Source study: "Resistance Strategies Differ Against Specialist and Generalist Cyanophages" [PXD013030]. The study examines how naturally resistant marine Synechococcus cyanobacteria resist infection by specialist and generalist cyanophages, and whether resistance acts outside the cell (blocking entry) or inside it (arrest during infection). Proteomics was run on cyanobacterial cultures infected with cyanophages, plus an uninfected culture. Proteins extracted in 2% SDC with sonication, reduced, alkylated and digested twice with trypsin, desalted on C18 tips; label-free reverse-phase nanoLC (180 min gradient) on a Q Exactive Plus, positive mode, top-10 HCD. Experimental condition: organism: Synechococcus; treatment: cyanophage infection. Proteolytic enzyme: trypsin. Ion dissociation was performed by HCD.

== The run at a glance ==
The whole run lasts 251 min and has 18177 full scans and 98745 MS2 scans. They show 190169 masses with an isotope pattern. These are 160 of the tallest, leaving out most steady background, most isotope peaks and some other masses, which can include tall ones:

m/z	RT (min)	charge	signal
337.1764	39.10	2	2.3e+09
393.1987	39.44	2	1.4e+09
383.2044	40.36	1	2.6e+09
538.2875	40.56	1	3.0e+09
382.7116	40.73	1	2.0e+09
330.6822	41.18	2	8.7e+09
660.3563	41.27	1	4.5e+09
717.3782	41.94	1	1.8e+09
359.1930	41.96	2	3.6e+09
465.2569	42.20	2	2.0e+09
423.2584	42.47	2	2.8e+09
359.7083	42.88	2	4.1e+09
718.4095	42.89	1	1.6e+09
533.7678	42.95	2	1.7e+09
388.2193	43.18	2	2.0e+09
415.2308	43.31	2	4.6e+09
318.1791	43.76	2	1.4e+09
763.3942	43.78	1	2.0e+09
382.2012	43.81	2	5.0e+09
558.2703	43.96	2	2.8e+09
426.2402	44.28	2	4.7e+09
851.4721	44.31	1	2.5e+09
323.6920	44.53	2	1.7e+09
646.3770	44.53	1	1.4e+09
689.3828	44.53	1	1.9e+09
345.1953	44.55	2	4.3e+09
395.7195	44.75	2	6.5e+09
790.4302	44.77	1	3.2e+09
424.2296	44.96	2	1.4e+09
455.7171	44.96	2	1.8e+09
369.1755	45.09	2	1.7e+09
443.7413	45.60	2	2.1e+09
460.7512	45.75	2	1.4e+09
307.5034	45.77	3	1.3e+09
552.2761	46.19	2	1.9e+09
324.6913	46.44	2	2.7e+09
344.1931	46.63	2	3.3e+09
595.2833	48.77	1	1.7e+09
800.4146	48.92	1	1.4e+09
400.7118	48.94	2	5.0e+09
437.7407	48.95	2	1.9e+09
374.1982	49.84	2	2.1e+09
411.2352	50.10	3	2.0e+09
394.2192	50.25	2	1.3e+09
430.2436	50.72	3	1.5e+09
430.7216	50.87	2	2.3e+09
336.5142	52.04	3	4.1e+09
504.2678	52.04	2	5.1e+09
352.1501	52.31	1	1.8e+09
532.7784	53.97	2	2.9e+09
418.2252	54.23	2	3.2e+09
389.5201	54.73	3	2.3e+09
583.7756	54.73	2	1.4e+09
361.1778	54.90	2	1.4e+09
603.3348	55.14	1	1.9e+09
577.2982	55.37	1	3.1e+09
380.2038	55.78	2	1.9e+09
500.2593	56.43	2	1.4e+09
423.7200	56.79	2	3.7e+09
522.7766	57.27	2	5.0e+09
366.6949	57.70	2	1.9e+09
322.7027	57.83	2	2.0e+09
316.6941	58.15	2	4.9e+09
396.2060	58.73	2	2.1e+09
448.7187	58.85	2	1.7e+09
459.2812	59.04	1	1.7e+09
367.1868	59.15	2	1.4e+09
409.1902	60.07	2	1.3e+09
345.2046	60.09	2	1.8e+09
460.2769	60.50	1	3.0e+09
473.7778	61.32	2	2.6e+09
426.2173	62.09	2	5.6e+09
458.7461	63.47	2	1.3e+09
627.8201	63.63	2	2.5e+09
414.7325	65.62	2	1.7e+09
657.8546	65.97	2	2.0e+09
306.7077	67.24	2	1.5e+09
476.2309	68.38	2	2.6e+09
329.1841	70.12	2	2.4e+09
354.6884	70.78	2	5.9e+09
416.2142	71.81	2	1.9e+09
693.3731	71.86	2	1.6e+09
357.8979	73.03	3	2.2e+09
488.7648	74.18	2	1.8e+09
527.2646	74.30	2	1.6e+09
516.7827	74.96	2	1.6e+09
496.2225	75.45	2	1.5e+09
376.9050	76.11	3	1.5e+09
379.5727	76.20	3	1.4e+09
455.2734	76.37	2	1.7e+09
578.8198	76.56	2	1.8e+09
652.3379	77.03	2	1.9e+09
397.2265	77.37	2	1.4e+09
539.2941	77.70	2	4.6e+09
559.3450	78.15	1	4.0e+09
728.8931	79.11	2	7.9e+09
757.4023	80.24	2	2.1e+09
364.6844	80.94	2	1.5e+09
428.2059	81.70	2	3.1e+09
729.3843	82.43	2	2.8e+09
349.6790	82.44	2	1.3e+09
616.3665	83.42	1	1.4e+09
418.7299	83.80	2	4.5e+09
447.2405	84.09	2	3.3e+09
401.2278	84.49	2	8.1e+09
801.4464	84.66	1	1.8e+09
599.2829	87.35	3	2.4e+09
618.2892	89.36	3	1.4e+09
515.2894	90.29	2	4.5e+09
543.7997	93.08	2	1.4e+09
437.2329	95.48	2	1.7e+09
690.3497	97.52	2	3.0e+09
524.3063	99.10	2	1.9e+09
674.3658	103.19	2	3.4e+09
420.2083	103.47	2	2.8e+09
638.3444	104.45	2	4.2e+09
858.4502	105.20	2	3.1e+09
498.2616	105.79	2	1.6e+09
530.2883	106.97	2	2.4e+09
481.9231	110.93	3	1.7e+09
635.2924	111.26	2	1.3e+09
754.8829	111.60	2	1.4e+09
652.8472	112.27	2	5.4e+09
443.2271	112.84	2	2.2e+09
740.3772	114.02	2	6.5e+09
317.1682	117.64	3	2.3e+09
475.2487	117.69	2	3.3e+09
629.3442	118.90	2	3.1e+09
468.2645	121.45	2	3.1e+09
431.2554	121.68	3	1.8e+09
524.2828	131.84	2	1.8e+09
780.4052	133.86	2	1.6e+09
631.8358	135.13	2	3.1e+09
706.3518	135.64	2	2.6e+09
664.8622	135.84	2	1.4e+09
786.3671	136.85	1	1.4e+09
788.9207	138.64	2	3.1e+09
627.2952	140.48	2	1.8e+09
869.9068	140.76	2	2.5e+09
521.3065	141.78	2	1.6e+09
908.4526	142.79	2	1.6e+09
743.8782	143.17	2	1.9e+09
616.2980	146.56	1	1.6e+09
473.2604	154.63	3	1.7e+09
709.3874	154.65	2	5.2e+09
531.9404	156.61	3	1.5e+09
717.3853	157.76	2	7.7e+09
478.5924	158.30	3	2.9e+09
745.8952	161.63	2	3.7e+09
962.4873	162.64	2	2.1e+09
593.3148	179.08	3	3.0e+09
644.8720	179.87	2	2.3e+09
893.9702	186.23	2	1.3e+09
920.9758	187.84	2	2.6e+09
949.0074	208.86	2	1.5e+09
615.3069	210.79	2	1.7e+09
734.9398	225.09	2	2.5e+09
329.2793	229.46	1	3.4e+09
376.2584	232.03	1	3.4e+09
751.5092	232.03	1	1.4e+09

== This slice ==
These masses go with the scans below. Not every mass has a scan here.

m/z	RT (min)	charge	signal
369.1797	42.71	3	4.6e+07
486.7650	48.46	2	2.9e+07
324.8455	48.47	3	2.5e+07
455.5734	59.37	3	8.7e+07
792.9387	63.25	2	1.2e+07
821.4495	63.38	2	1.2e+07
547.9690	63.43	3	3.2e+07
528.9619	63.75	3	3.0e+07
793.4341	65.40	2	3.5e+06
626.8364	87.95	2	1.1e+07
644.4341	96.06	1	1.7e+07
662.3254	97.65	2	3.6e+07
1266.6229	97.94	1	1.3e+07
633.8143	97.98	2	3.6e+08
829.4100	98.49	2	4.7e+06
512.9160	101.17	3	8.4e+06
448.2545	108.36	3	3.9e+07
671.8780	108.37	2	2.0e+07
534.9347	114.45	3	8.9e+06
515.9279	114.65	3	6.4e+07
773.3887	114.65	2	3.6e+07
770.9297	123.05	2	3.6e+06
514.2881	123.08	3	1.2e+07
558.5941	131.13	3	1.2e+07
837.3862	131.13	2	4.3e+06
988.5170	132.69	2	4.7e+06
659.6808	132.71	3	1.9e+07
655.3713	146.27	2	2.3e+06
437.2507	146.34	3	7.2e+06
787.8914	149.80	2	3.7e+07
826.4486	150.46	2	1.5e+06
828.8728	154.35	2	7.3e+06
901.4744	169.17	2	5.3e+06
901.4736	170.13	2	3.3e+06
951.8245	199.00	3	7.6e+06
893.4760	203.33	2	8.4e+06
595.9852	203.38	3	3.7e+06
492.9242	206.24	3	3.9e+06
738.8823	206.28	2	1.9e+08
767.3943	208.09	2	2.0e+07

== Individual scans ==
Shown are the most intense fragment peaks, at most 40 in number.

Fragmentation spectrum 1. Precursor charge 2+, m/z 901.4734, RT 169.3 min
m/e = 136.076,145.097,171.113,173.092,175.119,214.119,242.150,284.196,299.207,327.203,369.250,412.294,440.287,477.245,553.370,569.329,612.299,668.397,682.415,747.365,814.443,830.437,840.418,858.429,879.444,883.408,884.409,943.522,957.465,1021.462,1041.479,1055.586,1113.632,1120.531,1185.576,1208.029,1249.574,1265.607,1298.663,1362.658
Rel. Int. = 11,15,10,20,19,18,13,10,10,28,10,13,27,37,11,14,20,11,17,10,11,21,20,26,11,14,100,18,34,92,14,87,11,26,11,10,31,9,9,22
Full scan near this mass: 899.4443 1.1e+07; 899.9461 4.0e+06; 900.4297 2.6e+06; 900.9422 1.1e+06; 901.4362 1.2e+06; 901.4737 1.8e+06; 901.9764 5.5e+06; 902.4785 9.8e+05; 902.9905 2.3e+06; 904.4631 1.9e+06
Sequence: AAALLLEVPEM[Oxidation]ASSVER 0.99
Assigned peaks: 175.12 y1 | 214.12 b3 | 299.21 a4 | 327.20 b4 | 369.25 internal AALL | 412.29 a5 | 440.29 b5 | 553.37 b6 | 682.42 b7 | 830.44 y15++ | 957.47 y9-CH4SO | 1021.46 y9 | 1120.53 y10 | 1185.58 y11-CH4SO | 1249.57 y11 | 1298.66 y12-CH4SO | 1362.66 y12

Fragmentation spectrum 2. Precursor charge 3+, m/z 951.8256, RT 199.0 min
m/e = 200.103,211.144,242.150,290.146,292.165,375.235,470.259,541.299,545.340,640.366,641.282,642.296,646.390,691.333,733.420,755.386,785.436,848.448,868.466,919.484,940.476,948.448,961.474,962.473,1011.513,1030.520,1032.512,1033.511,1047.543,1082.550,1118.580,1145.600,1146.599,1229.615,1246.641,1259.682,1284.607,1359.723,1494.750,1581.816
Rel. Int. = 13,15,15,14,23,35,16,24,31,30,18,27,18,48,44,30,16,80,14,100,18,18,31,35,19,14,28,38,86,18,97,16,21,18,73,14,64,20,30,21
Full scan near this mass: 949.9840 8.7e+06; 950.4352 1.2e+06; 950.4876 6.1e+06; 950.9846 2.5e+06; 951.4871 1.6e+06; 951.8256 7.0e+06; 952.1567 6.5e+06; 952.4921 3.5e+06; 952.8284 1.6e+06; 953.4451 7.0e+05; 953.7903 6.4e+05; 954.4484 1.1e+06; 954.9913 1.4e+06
Sequence: GLGELAVDGGAAASDPLLQAQADSTGLTVR 0.99
Assigned peaks: 200.10 internal QA | 211.14 internal PL | 242.15 internal LQ | 375.24 y3 | 470.26 b5 | 541.30 b6 | 545.34 y5 | 640.37 b7 | 646.39 y6 | 733.42 y7 | 755.39 b8 | 785.44 y15++ | 848.45 y8 | 919.48 y9 | 940.48 b11 | 1011.51 b12 | 1030.52 y10-NH3 | 1047.54 y10 | 1082.55 b13 | 1118.58 y11 | 1229.62 y12-NH3 | 1246.64 y12 | 1284.61 b15 | 1359.72 y13 | 1494.75 b17

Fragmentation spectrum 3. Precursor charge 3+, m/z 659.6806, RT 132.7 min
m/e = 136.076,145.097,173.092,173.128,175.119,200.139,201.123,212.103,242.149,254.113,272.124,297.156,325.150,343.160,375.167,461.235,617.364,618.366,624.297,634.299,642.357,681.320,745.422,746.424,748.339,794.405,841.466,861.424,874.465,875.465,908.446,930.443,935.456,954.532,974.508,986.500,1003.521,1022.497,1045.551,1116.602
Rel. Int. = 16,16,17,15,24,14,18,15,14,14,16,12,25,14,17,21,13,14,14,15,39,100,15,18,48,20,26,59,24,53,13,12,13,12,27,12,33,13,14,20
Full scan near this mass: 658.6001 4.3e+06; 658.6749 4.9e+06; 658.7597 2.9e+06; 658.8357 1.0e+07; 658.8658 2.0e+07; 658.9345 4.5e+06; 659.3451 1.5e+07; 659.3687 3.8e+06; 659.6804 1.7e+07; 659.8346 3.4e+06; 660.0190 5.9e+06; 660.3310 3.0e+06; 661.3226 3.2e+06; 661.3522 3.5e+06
Sequence: AKPNYPVALNNLGYAQDK isolated at M+1 0.90
Assigned peaks: 136.08 Y immonium | 200.14 b2 | 375.17 internal PNY | 461.24 y4 | 624.30 y5 | 681.32 y6 | 794.41 y7 | 908.45 y8 | 954.53 b9 | 1022.50 y9

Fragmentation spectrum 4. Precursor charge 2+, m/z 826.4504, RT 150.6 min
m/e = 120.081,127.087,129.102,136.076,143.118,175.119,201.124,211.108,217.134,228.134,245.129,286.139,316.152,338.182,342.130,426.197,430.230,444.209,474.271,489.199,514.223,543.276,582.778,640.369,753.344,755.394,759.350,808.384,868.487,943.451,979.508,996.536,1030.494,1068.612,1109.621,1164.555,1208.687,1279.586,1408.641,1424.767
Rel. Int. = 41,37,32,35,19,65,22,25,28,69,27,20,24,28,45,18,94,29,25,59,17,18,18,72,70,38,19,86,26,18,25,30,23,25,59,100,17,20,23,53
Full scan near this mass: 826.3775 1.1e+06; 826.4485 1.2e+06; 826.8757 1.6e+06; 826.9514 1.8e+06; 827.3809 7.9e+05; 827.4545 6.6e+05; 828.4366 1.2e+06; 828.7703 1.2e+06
Sequence: VQSEVIQIDPLPADK 0.99
Assigned peaks: 129.10 y1-H2O | 211.11 b2-NH3 | 228.13 b2 | 316.15 y3-NH3 | 426.20 b4-H2O | 430.23 y4 | 444.21 b4 | 543.28 b5 | 640.37 y6 | 755.39 y7 | 979.51 y9-NH3 | 996.54 y9 | 1109.62 y10 | 1208.69 y11 | 1424.77 y13

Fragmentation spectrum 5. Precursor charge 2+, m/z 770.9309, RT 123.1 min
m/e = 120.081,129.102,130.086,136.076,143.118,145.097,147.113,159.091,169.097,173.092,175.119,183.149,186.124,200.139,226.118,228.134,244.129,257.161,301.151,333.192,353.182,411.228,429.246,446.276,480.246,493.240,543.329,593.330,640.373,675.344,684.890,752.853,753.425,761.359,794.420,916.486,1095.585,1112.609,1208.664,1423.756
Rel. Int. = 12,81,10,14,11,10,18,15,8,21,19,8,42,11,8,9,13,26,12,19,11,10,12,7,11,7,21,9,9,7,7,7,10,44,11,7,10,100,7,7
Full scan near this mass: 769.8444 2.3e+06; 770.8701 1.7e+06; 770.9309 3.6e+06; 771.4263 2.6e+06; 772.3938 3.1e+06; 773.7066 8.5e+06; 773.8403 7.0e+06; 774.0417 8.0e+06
Sequence: TAAGKPVLNQDLWK 0.99
Assigned peaks: 129.10 y1-H2O | 130.09 y1-NH3 | 145.10 a2 | 147.11 y1 | 159.09 W immonium | 173.09 b2 | 186.12 internal GK | 200.14 internal LN-CO | 226.12 b3-H2O | 228.13 internal LN | 244.13 b3 | 257.16 internal AGK | 301.15 b4 | 333.19 y2 | 429.25 b5 | 446.28 y3 | 684.89 y12++ | 916.49 y7 | 1095.59 b11 | 1112.61 y9 | 1208.66 b12

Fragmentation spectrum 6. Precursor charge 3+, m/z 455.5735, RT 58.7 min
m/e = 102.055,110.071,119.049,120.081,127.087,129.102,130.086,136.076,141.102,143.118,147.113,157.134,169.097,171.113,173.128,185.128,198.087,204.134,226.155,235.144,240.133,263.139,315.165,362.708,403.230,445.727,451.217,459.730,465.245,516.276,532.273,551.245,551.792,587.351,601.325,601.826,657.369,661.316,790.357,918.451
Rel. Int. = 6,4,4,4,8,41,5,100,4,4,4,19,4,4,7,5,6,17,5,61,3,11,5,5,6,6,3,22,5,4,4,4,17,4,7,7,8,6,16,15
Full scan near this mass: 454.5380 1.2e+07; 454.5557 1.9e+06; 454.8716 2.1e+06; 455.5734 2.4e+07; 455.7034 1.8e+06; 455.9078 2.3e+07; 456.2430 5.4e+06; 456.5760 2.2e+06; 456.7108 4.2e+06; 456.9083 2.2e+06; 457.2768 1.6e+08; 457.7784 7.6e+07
Sequence: unassigned

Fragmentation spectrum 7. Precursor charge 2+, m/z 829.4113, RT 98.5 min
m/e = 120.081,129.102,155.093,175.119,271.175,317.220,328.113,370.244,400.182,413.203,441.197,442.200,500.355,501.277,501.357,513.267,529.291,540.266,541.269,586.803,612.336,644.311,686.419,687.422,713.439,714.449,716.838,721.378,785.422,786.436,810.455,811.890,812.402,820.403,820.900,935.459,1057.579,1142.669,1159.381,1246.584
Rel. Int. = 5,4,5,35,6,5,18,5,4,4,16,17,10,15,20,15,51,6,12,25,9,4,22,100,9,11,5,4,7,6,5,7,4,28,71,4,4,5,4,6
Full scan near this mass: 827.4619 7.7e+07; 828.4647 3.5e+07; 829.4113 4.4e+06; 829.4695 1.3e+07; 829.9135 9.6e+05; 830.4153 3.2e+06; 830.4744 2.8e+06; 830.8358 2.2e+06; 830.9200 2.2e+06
Sequence: QLEDN[Deamidated]GIQADRLER 0.35
Assigned peaks: 175.12 y1 | 529.29 y9++ | 586.80 y10++ | 644.31 y11++ | 820.40 p-H2O++ | 820.90 p-NH3++ | 1057.58 y9

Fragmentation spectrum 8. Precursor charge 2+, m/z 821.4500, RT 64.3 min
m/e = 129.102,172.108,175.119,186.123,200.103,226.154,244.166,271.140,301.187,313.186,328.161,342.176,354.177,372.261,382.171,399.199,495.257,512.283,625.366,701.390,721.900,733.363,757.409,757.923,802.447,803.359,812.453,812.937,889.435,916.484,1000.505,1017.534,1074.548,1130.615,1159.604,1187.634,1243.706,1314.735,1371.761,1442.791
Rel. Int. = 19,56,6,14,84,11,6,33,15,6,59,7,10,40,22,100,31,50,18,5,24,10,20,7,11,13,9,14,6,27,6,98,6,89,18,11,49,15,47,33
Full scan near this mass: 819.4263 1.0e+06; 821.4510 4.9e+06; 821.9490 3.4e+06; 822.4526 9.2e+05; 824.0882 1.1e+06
Sequence: [Carbamidomethyl]-AAAGALITNTNSQPKK 0.70
Assigned peaks: 129.10 y1-H2O | 172.11 a2 | 200.10 b2 | 226.15 internal PK | 271.14 b3 | 313.19 internal AGAL | 328.16 b4 | 372.26 y3 | 399.20 b5 | 512.28 b6 | 625.37 b7 | 701.39 y6 | 721.90 y14++ | 802.45 y7 | 812.94 p-NH3++ | 916.48 y8 | 1000.51 y9-NH3 | 1017.53 y9 | 1130.62 y10 | 1243.71 y11 | 1314.74 y12 | 1371.76 y13 | 1442.79 y14

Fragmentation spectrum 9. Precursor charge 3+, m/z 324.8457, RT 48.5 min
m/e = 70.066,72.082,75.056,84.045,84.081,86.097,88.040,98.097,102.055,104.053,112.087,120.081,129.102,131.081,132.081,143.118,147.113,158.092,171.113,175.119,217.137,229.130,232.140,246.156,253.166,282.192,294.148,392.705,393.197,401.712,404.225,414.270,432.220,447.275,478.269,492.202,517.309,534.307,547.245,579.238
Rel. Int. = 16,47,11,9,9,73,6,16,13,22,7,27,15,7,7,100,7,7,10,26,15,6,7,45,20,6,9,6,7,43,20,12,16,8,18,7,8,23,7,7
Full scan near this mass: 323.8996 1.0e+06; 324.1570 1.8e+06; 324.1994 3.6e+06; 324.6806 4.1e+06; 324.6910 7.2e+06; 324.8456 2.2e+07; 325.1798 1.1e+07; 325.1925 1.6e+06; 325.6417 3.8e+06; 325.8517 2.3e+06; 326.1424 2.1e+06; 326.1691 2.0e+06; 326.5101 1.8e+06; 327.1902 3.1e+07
Sequence: [Carbamidomethyl]-IRVDGEAR 0.85
Assigned peaks: 72.08 V immonium | 84.05 E-H2O immonium | 86.10 L/I immonium | 88.04 D immonium | 102.06 E immonium | 112.09 R-NH3 immonium | 143.12 a1 | 158.09 y1-NH3 | 171.11 b1 | 175.12 y1 | 229.13 y2-NH3 | 246.16 y2 | 392.71 y7-H2O++ | 393.20 y7-NH3++ | 401.71 y7++ | 432.22 y4 | 547.25 y5

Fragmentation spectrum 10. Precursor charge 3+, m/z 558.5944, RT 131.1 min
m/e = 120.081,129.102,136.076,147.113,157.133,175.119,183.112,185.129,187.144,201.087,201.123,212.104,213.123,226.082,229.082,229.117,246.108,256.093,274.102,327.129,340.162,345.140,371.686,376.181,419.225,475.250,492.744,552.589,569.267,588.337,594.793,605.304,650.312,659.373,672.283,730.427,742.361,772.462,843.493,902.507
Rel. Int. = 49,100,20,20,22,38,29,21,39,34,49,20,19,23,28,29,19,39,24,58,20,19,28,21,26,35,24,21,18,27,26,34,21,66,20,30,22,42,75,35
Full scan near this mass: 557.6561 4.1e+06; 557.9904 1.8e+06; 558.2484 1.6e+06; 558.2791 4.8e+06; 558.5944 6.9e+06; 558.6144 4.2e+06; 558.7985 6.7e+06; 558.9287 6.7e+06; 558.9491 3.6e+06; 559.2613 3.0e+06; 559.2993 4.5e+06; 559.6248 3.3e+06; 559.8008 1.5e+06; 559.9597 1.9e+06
Sequence: QNDQGFLEHWGNTK 0.90
Assigned peaks: 120.08 F immonium | 129.10 y1-H2O | 147.11 y1 | 226.08 b2-NH3 | 371.69 y6++ | 419.23 y4 | 492.74 y8++ | 552.59 p-H2O+++ | 594.79 y10++ | 605.30 y5 | 650.31 y11-NH3++ | 742.36 y6

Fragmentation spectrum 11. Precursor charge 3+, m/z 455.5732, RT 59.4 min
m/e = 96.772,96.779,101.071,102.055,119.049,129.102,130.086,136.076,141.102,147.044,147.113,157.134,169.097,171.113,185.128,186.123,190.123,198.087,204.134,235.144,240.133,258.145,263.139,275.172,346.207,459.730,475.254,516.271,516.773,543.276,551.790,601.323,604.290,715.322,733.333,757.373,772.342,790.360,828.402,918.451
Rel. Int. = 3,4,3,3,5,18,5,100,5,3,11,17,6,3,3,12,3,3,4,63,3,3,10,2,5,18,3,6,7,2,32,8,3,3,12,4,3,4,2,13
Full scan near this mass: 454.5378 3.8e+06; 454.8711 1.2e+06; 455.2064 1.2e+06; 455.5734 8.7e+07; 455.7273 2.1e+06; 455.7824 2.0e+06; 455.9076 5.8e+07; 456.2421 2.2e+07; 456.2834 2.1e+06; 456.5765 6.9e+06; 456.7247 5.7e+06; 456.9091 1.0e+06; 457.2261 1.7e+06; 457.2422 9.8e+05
Sequence: YVAIK[Carbamidomethyl]EEEAQK 0.65 or YVAIKE[Carbamidomethyl]EEAQK 0.10
The peaks do not settle the modification site.
Assigned peaks for the leading candidate: 101.07 Q immonium | 102.06 E immonium | 129.10 y1-H2O | 130.09 y1-NH3 | 136.08 Y immonium | 147.11 y1 | 157.13 internal AI-CO | 171.11 internal VA | 185.13 internal AI | 235.14 a2 | 258.15 y2-NH3 | 263.14 b2 | 275.17 y2 | 346.21 y3 | 459.73 y7++ | 475.25 y4 | 516.27 y8++ | 516.77 y8++ isotope | 543.28 y9-NH3++ | 551.79 y9++ | 601.32 y10++ | 604.29 y5 | 715.32 y6-H2O | 733.33 y6 | 918.45 y7

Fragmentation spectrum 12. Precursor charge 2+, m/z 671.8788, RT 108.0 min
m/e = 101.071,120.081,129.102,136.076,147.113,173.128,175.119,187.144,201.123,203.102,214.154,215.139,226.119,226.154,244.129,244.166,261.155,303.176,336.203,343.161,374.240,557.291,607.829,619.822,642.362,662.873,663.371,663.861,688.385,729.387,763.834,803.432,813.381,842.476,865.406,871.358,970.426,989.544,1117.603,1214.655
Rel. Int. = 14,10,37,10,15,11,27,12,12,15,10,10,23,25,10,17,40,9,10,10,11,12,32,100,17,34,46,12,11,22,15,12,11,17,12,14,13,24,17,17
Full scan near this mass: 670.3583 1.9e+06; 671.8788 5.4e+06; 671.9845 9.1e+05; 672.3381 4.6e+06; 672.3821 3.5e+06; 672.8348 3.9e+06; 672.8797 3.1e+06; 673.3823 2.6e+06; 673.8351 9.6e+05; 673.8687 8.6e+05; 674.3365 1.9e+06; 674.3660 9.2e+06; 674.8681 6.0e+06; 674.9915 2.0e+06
Sequence: KPQFLSPEQIR 0.99
Assigned peaks: 101.07 Q immonium | 120.08 F immonium | 175.12 y1 | 226.15 b2 | 336.20 b3-H2O | 607.83 y10++ | 642.36 y5 | 662.87 p-H2O++ | 663.37 p-NH3++ | 729.39 y6 | 842.48 y7 | 989.54 y8 | 1117.60 y9 | 1214.66 y10

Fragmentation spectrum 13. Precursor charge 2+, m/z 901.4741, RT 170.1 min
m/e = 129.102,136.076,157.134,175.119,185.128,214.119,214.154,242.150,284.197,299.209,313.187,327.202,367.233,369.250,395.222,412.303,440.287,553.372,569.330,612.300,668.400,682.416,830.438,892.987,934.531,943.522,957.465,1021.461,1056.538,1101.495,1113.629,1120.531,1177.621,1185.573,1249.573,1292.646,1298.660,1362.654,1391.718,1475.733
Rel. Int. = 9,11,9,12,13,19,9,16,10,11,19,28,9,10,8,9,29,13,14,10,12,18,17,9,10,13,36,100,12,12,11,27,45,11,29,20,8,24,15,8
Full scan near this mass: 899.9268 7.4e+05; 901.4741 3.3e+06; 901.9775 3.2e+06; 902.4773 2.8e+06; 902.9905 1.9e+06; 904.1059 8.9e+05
The same precursor as scan 1. The peaks in common include scan 1's b6, b7, y1, y9, y10, y11, y12 and y15++.
Sequence: AAALLLEVPEM[Oxidation]ASSVER 0.99
Assigned peaks: 157.13 internal AL-CO | 175.12 y1 | 185.13 internal AL | 214.12 b3 | 299.21 a4 | 327.20 b4 | 369.25 internal AALL | 440.29 b5 | 553.37 b6 | 682.42 b7 | 830.44 y15++ | 957.47 y9-CH4SO | 1021.46 y9 | 1056.54 y10-CH4SO | 1120.53 y10 | 1185.57 y11-CH4SO | 1249.57 y11 | 1298.66 y12-CH4SO | 1362.65 y12 | 1475.73 y13

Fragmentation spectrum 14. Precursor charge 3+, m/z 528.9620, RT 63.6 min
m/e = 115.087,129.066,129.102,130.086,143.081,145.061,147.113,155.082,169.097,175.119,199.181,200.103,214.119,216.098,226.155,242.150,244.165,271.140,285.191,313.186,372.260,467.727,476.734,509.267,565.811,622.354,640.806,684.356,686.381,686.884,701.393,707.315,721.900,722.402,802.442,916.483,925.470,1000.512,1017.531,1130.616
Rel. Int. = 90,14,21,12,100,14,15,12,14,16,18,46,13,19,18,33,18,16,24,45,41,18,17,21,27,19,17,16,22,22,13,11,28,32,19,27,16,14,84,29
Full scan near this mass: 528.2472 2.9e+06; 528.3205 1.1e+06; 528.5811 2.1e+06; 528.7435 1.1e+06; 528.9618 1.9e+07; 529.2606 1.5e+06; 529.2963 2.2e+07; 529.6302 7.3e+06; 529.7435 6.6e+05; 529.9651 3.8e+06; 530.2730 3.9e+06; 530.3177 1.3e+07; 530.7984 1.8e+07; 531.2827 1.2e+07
Sequence: AAAGALITNTNSQPKK 0.99
Assigned peaks: 115.09 a2 | 129.07 internal AG | 129.10 y1-H2O | 130.09 y1-NH3 | 143.08 b2 | 147.11 y1 | 200.10 internal AAG | 214.12 b3 | 216.10 internal TN | 226.16 internal PK | 242.15 y4-NH3++ | 271.14 b4 | 313.19 internal AGAL | 372.26 y3 | 509.27 y9++ | 565.81 y10++ | 622.35 y11++ | 686.38 y13++ | 686.88 y13++ isotope | 701.39 y6 | 721.90 y14++ | 722.40 y14++ isotope | 802.44 y7 | 916.48 y8 | 1000.51 y9-NH3 | 1017.53 y9 | 1130.62 y10

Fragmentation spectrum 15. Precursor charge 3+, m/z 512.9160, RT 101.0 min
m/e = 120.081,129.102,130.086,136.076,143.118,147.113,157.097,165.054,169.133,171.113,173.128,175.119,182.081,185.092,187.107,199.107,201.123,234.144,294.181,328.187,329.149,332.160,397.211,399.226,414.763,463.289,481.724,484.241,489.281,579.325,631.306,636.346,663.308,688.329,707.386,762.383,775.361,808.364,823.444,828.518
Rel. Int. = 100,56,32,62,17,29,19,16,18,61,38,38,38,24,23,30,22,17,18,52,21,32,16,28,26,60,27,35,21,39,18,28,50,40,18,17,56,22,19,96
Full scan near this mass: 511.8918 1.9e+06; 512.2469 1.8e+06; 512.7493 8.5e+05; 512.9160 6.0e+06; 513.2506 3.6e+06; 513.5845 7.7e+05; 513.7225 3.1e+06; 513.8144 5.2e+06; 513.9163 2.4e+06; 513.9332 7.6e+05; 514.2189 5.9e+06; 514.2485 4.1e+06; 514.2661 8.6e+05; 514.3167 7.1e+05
Sequence: AGNKYEVSGFSYSK 0.99
Assigned peaks: 120.08 F immonium | 129.10 y1-H2O | 130.09 y1-NH3 | 136.08 Y immonium | 147.11 y1 | 199.11 y3++ | 234.14 y2 | 332.16 b6++ | 397.21 y3 | 484.24 y4 | 631.31 y5 | 663.31 b6 | 688.33 y6 | 762.38 b7 | 775.36 y7

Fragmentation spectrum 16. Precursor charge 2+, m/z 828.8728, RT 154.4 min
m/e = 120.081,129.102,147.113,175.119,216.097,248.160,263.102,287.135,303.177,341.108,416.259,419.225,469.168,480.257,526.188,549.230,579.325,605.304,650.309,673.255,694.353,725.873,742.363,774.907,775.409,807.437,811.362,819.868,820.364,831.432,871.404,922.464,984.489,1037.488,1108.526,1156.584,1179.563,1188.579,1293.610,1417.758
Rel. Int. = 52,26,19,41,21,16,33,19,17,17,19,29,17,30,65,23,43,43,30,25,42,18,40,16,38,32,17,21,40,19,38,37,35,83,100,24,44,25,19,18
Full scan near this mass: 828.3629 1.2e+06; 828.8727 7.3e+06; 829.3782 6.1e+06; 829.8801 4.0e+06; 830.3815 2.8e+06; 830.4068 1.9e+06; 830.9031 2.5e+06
Against scan 10, this peptide measures about 17.03 Da lighter. Recurring here: that scan's y1, y4, y5 and y6.
Sequence: [Gln->pyro-Glu]-QNDQGFLEHWGNTK 0.99
Assigned peaks: 120.08 F immonium | 129.10 y1-H2O | 147.11 y1 | 248.16 y2 | 341.11 b3 | 419.23 y4 | 469.17 b4 | 526.19 b5 | 605.30 y5 | 650.31 y11-NH3++ | 673.26 b6 | 742.36 y6 | 819.87 p-H2O++ | 820.36 p-NH3++ | 871.40 y7 | 984.49 y8 | 1188.58 y10

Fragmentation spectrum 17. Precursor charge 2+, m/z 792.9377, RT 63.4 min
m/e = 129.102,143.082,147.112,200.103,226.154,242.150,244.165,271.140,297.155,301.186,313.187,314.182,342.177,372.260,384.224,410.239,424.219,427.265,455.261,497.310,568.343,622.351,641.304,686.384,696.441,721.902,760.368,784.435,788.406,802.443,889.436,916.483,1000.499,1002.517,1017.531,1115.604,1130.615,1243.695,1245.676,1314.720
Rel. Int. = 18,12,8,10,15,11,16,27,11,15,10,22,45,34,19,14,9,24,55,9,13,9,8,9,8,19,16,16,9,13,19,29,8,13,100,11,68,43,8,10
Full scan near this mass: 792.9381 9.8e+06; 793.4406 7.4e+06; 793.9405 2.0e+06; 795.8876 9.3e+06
The same neutral mass as scan 14, in a different charge state and at about the same time. Recurring here: that scan's y3, y7, y8, y9, y10, y11++, y13++ and y14++.
Sequence: AAAGALITNTNSQPKK 0.95
Assigned peaks: 129.10 y1-H2O | 143.08 b2 | 147.11 y1 | 200.10 internal AAG | 226.15 internal PK | 242.15 internal GAL | 271.14 b4 | 313.19 internal AGAL | 314.18 a5 | 342.18 b5 | 372.26 y3 | 427.27 a6 | 455.26 b6 | 568.34 b7 | 622.35 y11++ | 686.38 y13++ | 721.90 y14++ | 802.44 y7 | 916.48 y8 | 1000.50 y9-NH3 | 1017.53 y9 | 1130.62 y10 | 1243.70 y11 | 1314.72 y12

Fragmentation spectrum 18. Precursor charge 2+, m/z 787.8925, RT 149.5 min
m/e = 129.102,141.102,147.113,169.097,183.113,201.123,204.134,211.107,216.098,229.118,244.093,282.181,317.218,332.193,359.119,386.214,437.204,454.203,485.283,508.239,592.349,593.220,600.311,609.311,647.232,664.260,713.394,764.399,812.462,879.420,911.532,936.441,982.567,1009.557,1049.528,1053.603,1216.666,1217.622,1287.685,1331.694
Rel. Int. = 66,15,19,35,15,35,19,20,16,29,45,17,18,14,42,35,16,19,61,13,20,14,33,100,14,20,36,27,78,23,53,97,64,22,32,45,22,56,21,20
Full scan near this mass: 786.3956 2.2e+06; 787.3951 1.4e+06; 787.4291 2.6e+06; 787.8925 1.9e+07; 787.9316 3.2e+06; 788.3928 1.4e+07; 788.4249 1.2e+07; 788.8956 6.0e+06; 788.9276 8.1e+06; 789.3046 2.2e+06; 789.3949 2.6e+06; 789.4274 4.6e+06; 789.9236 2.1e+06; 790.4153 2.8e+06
Sequence: NEDYAAVVIDVPNR 0.99
Assigned peaks: 201.12 internal ID-CO | 216.10 a2 | 229.12 internal ID | 244.09 b2 | 359.12 b3 | 386.21 y3 | 485.28 y4 | 593.22 b5 | 600.31 y5 | 647.23 b6-NH3 | 664.26 b6 | 713.39 y6 | 812.46 y7 | 911.53 y8 | 982.57 y9 | 1053.60 y10 | 1216.67 y11 | 1331.69 y12

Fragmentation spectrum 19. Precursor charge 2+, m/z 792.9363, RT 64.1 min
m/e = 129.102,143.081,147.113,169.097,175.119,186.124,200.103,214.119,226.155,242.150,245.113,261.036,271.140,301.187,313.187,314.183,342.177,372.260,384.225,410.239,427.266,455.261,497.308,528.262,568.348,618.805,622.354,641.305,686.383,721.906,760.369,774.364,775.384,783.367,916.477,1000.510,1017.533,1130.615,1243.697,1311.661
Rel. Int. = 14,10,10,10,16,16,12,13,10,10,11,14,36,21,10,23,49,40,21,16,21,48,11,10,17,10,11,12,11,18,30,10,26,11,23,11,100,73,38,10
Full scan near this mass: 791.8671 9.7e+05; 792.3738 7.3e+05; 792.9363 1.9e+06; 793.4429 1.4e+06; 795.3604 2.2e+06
The same precursor as scan 17. The peaks in common include that scan's y3, y8, y9, y10, y11, y11++, y13++ and y14++.
Sequence: AAAGALITNTNSQPKK 0.99
Assigned peaks: 129.10 y1-H2O | 143.08 b2 | 147.11 y1 | 186.12 a3 | 200.10 internal AAG | 214.12 b3 | 226.16 internal PK | 242.15 internal GAL | 271.14 b4 | 313.19 internal AGAL | 314.18 a5 | 342.18 b5 | 372.26 y3 | 427.27 a6 | 455.26 b6 | 568.35 b7 | 622.35 y11++ | 686.38 y13++ | 721.91 y14++ | 916.48 y8 | 1000.51 y9-NH3 | 1017.53 y9 | 1130.62 y10 | 1243.70 y11

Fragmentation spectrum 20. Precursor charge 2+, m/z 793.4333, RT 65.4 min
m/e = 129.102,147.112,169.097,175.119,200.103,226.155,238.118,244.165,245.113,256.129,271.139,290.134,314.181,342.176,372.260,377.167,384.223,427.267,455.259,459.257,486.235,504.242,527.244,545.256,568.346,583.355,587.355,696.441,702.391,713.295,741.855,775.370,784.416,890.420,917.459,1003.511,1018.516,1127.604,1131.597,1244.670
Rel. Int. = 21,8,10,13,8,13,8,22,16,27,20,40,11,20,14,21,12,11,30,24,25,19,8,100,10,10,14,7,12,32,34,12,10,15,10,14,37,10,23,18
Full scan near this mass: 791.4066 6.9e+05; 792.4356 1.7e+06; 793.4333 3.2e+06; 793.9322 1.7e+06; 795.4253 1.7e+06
Against scan 14, the neutral mass is about 0.99 Da heavier. Recurring here: scan 14's b4, y1 and y3. Moved by the same mass: scan 14's y8 to 917.46, y9 to 1018.52, y10 to 1131.60.
Sequence: AAAGALITN[Deamidated]TNSQPKK 0.50 or AAAGALITNTN[Deamidated]SQPKK 0.45
The peaks do not settle the modification site.
Assigned peaks for the leading candidate: 129.10 y1-H2O | 147.11 y1 | 200.10 internal AAG | 271.14 b4 | 314.18 a5 | 342.18 b5 | 372.26 y3 | 427.27 a6 | 455.26 b6 | 568.35 b7 | 587.36 y5 | 784.42 b9 | 917.46 y8 | 1018.52 y9 | 1131.60 y10 | 1244.67 y11

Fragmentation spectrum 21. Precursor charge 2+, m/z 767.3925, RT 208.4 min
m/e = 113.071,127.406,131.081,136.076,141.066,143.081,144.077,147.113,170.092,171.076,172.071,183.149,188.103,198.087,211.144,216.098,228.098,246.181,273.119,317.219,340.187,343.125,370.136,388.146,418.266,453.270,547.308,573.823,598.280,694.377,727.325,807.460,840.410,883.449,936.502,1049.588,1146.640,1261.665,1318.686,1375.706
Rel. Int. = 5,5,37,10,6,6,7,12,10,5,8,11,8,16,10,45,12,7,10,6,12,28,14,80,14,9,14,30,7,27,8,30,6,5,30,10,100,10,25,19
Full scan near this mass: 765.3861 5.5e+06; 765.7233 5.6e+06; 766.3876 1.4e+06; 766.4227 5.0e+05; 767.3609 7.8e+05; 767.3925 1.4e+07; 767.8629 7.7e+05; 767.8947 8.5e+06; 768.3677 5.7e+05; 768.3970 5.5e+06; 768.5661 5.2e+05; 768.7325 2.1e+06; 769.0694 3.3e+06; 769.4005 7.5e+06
Sequence: [Carbamidomethyl]-TGGDPLELFETAVK 0.80
Assigned peaks: 131.08 a1 | 147.11 y1 | 183.15 internal PL-CO | 188.10 a2 | 198.09 b2-H2O | 211.14 internal PL | 216.10 b2 | 246.18 y2 | 273.12 b3 | 317.22 y3 | 340.19 internal PLE | 370.14 b4-H2O | 388.15 b4 | 418.27 y4 | 453.27 internal PLEL | 547.31 y5 | 573.82 y10++ | 598.28 b6 | 694.38 y6 | 727.33 b7 | 807.46 y7 | 840.41 b8 | 936.50 y8 | 1049.59 y9 | 1146.64 y10 | 1261.67 y11 | 1318.69 y12 | 1375.71 y13

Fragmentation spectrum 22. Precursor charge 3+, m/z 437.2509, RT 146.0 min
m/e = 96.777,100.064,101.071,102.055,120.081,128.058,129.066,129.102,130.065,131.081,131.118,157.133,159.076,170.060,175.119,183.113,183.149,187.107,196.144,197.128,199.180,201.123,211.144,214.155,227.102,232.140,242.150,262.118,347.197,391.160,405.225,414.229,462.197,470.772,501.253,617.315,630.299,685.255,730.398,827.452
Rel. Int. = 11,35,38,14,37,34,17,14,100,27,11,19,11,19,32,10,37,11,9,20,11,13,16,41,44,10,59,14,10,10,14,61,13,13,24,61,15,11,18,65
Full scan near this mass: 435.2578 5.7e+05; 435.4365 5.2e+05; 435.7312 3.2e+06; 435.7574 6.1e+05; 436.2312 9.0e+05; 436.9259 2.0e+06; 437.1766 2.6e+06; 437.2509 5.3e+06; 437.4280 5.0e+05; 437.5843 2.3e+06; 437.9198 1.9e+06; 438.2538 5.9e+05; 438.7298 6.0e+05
Sequence: GALQIPIGTFHR 0.99
Assigned peaks: 101.07 a2 | 120.08 F immonium | 129.07 b2 | 131.08 internal GT-CO | 159.08 internal GT | 175.12 y1 | 183.15 internal IP-CO | 211.14 internal IP | 214.16 a3 | 242.15 b3 | 405.23 y7-H2O++ | 414.23 y7++ | 470.77 y8++ | 617.32 y5 | 730.40 y6 | 827.45 y7

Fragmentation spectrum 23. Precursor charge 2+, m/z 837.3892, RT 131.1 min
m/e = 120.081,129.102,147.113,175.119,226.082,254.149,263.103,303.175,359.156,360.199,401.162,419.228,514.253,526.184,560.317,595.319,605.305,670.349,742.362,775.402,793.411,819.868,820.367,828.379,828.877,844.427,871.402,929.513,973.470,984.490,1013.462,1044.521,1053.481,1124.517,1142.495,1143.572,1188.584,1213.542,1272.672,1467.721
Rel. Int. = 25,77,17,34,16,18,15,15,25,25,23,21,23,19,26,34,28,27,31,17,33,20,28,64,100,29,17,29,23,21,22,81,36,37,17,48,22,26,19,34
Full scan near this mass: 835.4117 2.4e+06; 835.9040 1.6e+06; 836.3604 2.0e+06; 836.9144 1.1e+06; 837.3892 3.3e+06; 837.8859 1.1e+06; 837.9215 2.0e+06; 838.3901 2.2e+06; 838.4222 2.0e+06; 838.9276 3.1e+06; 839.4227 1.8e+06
Same neutral mass as scan 10, at another charge and at about the same time. Recurring here: scan 10's y1, y4, y5 and y6.
Sequence: QNDQGFLEHWGNTK 0.99
Assigned peaks: 120.08 F immonium | 129.10 y1-H2O | 147.11 y1 | 226.08 b2-NH3 | 419.23 y4 | 526.18 b5-NH3 | 605.31 y5 | 742.36 y6 | 828.38 p-H2O++ | 828.88 p-NH3++ | 871.40 y7 | 984.49 y8 | 1188.58 y10

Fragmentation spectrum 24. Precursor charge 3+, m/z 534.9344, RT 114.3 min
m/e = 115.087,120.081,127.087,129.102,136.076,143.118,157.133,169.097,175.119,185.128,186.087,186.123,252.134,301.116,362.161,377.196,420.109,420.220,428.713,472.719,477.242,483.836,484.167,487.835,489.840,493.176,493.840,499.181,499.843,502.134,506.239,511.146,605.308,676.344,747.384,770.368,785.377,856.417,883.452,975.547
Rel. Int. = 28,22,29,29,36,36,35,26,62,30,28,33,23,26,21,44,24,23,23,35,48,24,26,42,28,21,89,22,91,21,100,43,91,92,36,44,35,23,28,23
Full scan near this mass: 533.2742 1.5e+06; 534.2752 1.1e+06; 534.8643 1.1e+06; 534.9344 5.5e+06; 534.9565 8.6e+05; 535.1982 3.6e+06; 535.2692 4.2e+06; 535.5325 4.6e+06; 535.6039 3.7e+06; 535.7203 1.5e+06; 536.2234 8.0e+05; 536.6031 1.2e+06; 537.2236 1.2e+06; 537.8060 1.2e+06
Sequence: [Carbamidomethyl]-GLKNEADAAAVEAMR 0.35 or GLK[Carbamidomethyl]NEADAAAVEAMR 0.15 or GLKNEAD[Carbamidomethyl]AAAVEAMR 0.10 or GLKNE[Carbamidomethyl]ADAAAVEAMR 0.10
The peaks do not settle the modification site.
Assigned peaks for the leading candidate: 175.12 y1 | 377.20 y3 | 428.71 b8++ | 506.24 y4 | 605.31 y5 | 676.34 y6 | 747.38 y7 | 785.38 b7 | 856.42 b8

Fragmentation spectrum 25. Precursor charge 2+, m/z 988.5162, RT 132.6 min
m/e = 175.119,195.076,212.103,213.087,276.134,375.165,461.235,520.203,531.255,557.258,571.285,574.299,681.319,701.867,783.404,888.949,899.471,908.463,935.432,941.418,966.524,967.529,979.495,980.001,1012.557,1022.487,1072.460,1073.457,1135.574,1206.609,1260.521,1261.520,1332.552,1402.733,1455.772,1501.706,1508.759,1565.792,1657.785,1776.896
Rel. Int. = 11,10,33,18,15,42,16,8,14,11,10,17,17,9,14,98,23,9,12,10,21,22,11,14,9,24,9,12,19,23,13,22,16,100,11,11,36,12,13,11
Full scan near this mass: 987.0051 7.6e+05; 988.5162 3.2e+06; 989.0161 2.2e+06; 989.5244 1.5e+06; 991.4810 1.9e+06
Sequence: AKPNYPVALNNLGYAQDK 0.99
Assigned peaks: 212.10 internal PN | 375.17 internal PNY | 461.24 y4 | 571.29 internal PNYPV | 574.30 b5 | 681.32 y6 | 701.87 y13++ | 783.40 y14++ | 888.95 y16++ | 980.00 p-NH3++ | 1022.49 y9 | 1135.57 y10 | 1206.61 y11 | 1402.73 y13 | 1565.79 y14 | 1776.90 y16

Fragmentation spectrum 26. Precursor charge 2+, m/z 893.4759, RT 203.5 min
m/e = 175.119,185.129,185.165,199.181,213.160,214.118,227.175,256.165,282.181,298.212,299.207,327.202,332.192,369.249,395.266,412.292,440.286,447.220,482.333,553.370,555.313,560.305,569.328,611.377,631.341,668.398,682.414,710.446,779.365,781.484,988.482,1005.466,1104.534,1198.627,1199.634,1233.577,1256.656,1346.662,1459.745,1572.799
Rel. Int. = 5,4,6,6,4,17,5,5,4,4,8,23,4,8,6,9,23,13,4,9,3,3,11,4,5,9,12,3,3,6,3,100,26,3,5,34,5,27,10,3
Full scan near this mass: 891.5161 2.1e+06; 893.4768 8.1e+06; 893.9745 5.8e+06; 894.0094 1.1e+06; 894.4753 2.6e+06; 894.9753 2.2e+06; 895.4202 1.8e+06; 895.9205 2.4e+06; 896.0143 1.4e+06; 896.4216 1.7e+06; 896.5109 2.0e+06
Against scan 1, the neutral mass is about 15.99 Da lighter. The peaks in common include scan 1's b3, b4, b5, b6, b7 and y1. Shifted by that mass: scan 1's y9 to 1005.47, y10 to 1104.53, y11 to 1233.58, y12 to 1346.66.
Sequence: AAALLLEVPEMASSVER 0.99
Assigned peaks: 175.12 y1 | 185.13 internal AL | 199.18 internal LL-CO | 214.12 b3 | 227.18 internal LL | 256.17 internal AAL | 298.21 internal ALL | 299.21 a4 | 327.20 b4 | 369.25 internal AALL | 412.29 a5 | 440.29 b5 | 553.37 b6 | 682.41 b7 | 779.37 y7 | 781.48 b8 | 1005.47 y9 | 1104.53 y10 | 1233.58 y11 | 1346.66 y12 | 1459.75 y13

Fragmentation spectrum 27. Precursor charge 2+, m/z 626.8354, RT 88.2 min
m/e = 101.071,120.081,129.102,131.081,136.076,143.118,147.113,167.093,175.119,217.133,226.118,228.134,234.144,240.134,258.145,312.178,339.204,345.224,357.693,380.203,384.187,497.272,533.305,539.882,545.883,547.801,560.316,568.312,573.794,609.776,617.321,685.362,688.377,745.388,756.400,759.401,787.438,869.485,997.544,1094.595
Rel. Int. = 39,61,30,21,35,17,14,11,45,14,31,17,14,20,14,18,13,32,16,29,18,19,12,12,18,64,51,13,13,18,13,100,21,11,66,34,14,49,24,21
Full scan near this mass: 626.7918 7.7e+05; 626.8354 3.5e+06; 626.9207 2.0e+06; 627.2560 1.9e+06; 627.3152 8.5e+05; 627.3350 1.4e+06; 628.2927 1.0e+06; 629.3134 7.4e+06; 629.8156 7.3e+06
Sequence: [Carbamidomethyl]-TPQLAPNEAVR 0.90
Assigned peaks: 101.07 Q immonium | 131.08 a1 | 175.12 y1 | 226.12 internal PQ | 228.13 a2 | 339.20 internal PQL | 345.22 y3 | 384.19 b3 | 497.27 b4 | 547.80 y10++ | 568.31 b5 | 685.36 y6 | 756.40 y7 | 869.49 y8 | 997.54 y9 | 1094.60 y10

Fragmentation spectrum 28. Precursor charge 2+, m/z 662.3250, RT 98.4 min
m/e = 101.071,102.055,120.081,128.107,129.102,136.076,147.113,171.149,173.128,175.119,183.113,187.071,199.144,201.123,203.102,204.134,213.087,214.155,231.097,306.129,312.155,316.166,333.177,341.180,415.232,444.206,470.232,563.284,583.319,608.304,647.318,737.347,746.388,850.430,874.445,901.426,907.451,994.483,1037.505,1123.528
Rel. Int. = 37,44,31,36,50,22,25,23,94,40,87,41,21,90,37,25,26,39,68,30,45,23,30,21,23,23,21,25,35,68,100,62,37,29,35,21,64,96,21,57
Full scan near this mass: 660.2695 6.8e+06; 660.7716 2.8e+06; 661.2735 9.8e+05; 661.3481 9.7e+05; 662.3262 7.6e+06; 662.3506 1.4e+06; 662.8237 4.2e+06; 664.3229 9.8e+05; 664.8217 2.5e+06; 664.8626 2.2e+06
Sequence: VTESGLEFQE[Carbamidomethyl]K 0.75
Assigned peaks: 101.07 Q immonium | 102.06 E immonium | 120.08 F immonium | 129.10 y1-H2O | 147.11 y1 | 173.13 a2 | 183.11 b2-H2O | 201.12 b2 | 203.10 internal TE-CO | 213.09 internal TE-H2O | 231.10 internal TE | 312.16 b3-H2O | 333.18 y2 | 444.21 y3-NH3 | 608.30 y4 | 737.35 y5 | 850.43 y6 | 907.45 y7 | 994.48 y8 | 1123.53 y9

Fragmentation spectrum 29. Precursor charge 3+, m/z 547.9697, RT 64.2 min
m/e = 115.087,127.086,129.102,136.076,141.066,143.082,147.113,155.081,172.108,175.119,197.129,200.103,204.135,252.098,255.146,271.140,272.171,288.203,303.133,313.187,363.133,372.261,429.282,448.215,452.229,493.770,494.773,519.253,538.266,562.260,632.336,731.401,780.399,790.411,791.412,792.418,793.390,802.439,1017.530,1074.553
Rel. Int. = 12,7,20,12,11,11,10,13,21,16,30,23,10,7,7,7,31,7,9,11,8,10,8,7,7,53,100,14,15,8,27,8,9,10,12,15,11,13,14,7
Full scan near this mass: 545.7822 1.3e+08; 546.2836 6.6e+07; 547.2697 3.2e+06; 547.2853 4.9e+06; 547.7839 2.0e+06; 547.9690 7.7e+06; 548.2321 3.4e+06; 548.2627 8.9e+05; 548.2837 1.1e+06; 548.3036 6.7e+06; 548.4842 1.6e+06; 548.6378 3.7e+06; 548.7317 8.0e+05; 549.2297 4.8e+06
Sequence: [Carbamidomethyl]-AAAGALITNTNSQPKK 0.35
Assigned peaks: 129.10 y1-H2O | 147.11 y1 | 172.11 a2 | 200.10 b2 | 271.14 b3 | 372.26 y3 | 802.44 y7 | 1017.53 y9

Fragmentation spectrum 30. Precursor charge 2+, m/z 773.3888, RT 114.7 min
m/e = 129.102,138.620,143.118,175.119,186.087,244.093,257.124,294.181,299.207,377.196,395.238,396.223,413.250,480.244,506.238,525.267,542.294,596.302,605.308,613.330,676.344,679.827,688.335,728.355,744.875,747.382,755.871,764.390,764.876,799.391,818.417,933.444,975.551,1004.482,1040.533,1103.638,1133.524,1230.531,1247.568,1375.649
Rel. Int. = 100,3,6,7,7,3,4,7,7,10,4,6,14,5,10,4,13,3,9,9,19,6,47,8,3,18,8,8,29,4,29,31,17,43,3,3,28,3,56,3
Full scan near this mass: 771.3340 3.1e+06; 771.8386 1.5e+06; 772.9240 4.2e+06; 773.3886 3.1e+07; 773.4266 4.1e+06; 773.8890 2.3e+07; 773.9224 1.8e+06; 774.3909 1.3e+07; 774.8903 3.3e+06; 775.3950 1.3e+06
Sequence: GLKNEADAAAVEAMR 0.99
Assigned peaks: 143.12 a2 | 175.12 y1 | 244.09 internal NE | 299.21 b3 | 377.20 y3 | 395.24 b4-H2O | 396.22 b4-NH3 | 413.25 b4 | 506.24 y4 | 525.27 b5-NH3 | 542.29 b5 | 596.30 b6-NH3 | 605.31 y5 | 613.33 b6 | 676.34 y6 | 679.83 y13-NH3++ | 688.34 y13++ | 728.36 b7 | 744.88 y14++ | 747.38 y7 | 764.88 p-NH3++ | 799.39 b8 | 818.42 y8 | 933.44 y9 | 1004.48 y10 | 1040.53 b11 | 1133.52 y11 | 1230.53 y12-NH3 | 1247.57 y12 | 1375.65 y13
Another precursor seems to contribute: GQAGQKPALTIGEFK, charge 2, m/z 772.92; its peaks: 186.09 b2 | 257.12 b3 | 294.18 y2 | 480.24 y4 | 975.55 y9 | 1103.64 y10

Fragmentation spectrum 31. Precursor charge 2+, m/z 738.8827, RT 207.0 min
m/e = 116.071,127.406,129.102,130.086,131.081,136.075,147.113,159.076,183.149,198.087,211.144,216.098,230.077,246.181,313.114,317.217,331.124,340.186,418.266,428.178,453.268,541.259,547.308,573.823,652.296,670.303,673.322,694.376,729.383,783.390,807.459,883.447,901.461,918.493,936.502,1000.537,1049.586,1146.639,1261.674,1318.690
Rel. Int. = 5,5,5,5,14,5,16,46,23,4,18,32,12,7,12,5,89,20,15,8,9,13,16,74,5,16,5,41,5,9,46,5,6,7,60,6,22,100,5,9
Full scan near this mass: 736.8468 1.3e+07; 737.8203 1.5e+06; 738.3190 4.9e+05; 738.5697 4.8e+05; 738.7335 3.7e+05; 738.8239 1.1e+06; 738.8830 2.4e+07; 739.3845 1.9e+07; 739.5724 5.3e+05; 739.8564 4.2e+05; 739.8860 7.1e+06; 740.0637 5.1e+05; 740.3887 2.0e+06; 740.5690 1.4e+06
Sequence: TGGDPLELFETAVK 0.99
Assigned peaks: 129.10 y1-H2O | 130.09 y1-NH3 | 131.08 a2 | 147.11 y1 | 159.08 b2 | 183.15 internal PL-CO | 198.09 b3-H2O | 211.14 internal PL | 216.10 b3 | 230.08 internal GGD | 246.18 y2 | 313.11 b4-H2O | 317.22 y3 | 331.12 b4 | 340.19 internal PLE | 418.27 y4 | 428.18 b5 | 453.27 internal PLEL | 541.26 b6 | 547.31 y5 | 573.82 y10++ | 652.30 b7-H2O | 670.30 b7 | 694.38 y6 | 729.38 internal PLELFE | 783.39 b8 | 807.46 y7 | 918.49 y8-H2O | 936.50 y8 | 1049.59 y9 | 1146.64 y10 | 1261.67 y11 | 1318.69 y12

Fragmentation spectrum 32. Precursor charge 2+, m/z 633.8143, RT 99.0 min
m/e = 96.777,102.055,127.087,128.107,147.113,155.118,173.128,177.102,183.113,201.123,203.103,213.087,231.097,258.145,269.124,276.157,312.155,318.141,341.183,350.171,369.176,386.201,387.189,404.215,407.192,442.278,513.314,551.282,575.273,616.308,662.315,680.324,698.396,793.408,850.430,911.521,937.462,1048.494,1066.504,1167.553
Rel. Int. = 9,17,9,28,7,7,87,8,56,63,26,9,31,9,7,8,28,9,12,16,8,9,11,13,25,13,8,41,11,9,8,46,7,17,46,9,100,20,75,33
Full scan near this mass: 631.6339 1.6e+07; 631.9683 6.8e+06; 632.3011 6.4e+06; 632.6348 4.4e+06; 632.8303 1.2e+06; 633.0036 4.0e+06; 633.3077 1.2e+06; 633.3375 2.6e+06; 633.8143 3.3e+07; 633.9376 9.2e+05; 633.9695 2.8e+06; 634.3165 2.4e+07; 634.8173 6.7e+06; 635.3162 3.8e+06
Sequence: VTESGLEFQEK 0.99
Assigned peaks: 102.06 E immonium | 147.11 y1 | 173.13 a2 | 183.11 b2-H2O | 201.12 b2 | 203.10 internal TE-CO | 213.09 internal TE-H2O | 231.10 internal TE | 258.15 y2-H2O | 276.16 y2 | 312.16 b3-H2O | 386.20 y3-H2O | 387.19 y3-NH3 | 404.22 y3 | 551.28 y4 | 575.27 y10-H2O++ | 662.32 y5-H2O | 680.32 y5 | 793.41 y6 | 850.43 y7 | 937.46 y8 | 1048.49 y9-H2O | 1066.50 y9 | 1167.55 y10

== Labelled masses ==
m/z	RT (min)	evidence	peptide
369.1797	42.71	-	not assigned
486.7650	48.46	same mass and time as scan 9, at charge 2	[Carbamidomethyl]-IRVDGEAR
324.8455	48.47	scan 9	[Carbamidomethyl]-IRVDGEAR
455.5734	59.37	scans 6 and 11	YVAIK[Carbamidomethyl]EEEAQK (uncertain)
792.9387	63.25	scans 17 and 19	AAAGALITNTNSQPKK
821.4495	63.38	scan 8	[Carbamidomethyl]-AAAGALITNTNSQPKK (uncertain)
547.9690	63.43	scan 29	[Carbamidomethyl]-AAAGALITNTNSQPKK (only a guess)
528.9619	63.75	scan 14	AAAGALITNTNSQPKK
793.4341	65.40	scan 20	AAAGALITN[Deamidated]TNSQPKK (site uncertain)
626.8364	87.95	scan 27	[Carbamidomethyl]-TPQLAPNEAVR
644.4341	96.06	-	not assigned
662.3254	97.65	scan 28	VTESGLEFQE[Carbamidomethyl]K (uncertain)
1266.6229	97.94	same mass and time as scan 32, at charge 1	VTESGLEFQEK
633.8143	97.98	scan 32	VTESGLEFQEK
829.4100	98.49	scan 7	QLEDN[Deamidated]GIQADRLER (only a guess)
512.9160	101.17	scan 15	AGNKYEVSGFSYSK
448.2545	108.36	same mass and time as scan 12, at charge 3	KPQFLSPEQIR
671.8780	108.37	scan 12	KPQFLSPEQIR
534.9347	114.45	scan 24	[Carbamidomethyl]-GLKNEADAAAVEAMR (only a guess)
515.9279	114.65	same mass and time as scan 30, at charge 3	GLKNEADAAAVEAMR
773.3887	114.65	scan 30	GLKNEADAAAVEAMR
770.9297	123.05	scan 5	TAAGKPVLNQDLWK
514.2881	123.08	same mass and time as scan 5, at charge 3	TAAGKPVLNQDLWK
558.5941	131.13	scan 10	QNDQGFLEHWGNTK
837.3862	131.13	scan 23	QNDQGFLEHWGNTK
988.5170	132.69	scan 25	AKPNYPVALNNLGYAQDK
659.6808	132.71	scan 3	AKPNYPVALNNLGYAQDK isolated at M+1
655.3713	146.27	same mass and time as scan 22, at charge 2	GALQIPIGTFHR
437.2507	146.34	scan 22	GALQIPIGTFHR
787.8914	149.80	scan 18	NEDYAAVVIDVPNR
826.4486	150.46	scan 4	VQSEVIQIDPLPADK
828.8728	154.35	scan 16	[Gln->pyro-Glu]-QNDQGFLEHWGNTK
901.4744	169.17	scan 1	AAALLLEVPEM[Oxidation]ASSVER
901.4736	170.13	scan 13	AAALLLEVPEM[Oxidation]ASSVER
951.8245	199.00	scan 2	GLGELAVDGGAAASDPLLQAQADSTGLTVR
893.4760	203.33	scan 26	AAALLLEVPEMASSVER
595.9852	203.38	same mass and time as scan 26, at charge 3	AAALLLEVPEMASSVER
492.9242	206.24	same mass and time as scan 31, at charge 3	TGGDPLELFETAVK
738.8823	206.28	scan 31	TGGDPLELFETAVK
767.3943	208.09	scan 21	[Carbamidomethyl]-TGGDPLELFETAVK (uncertain)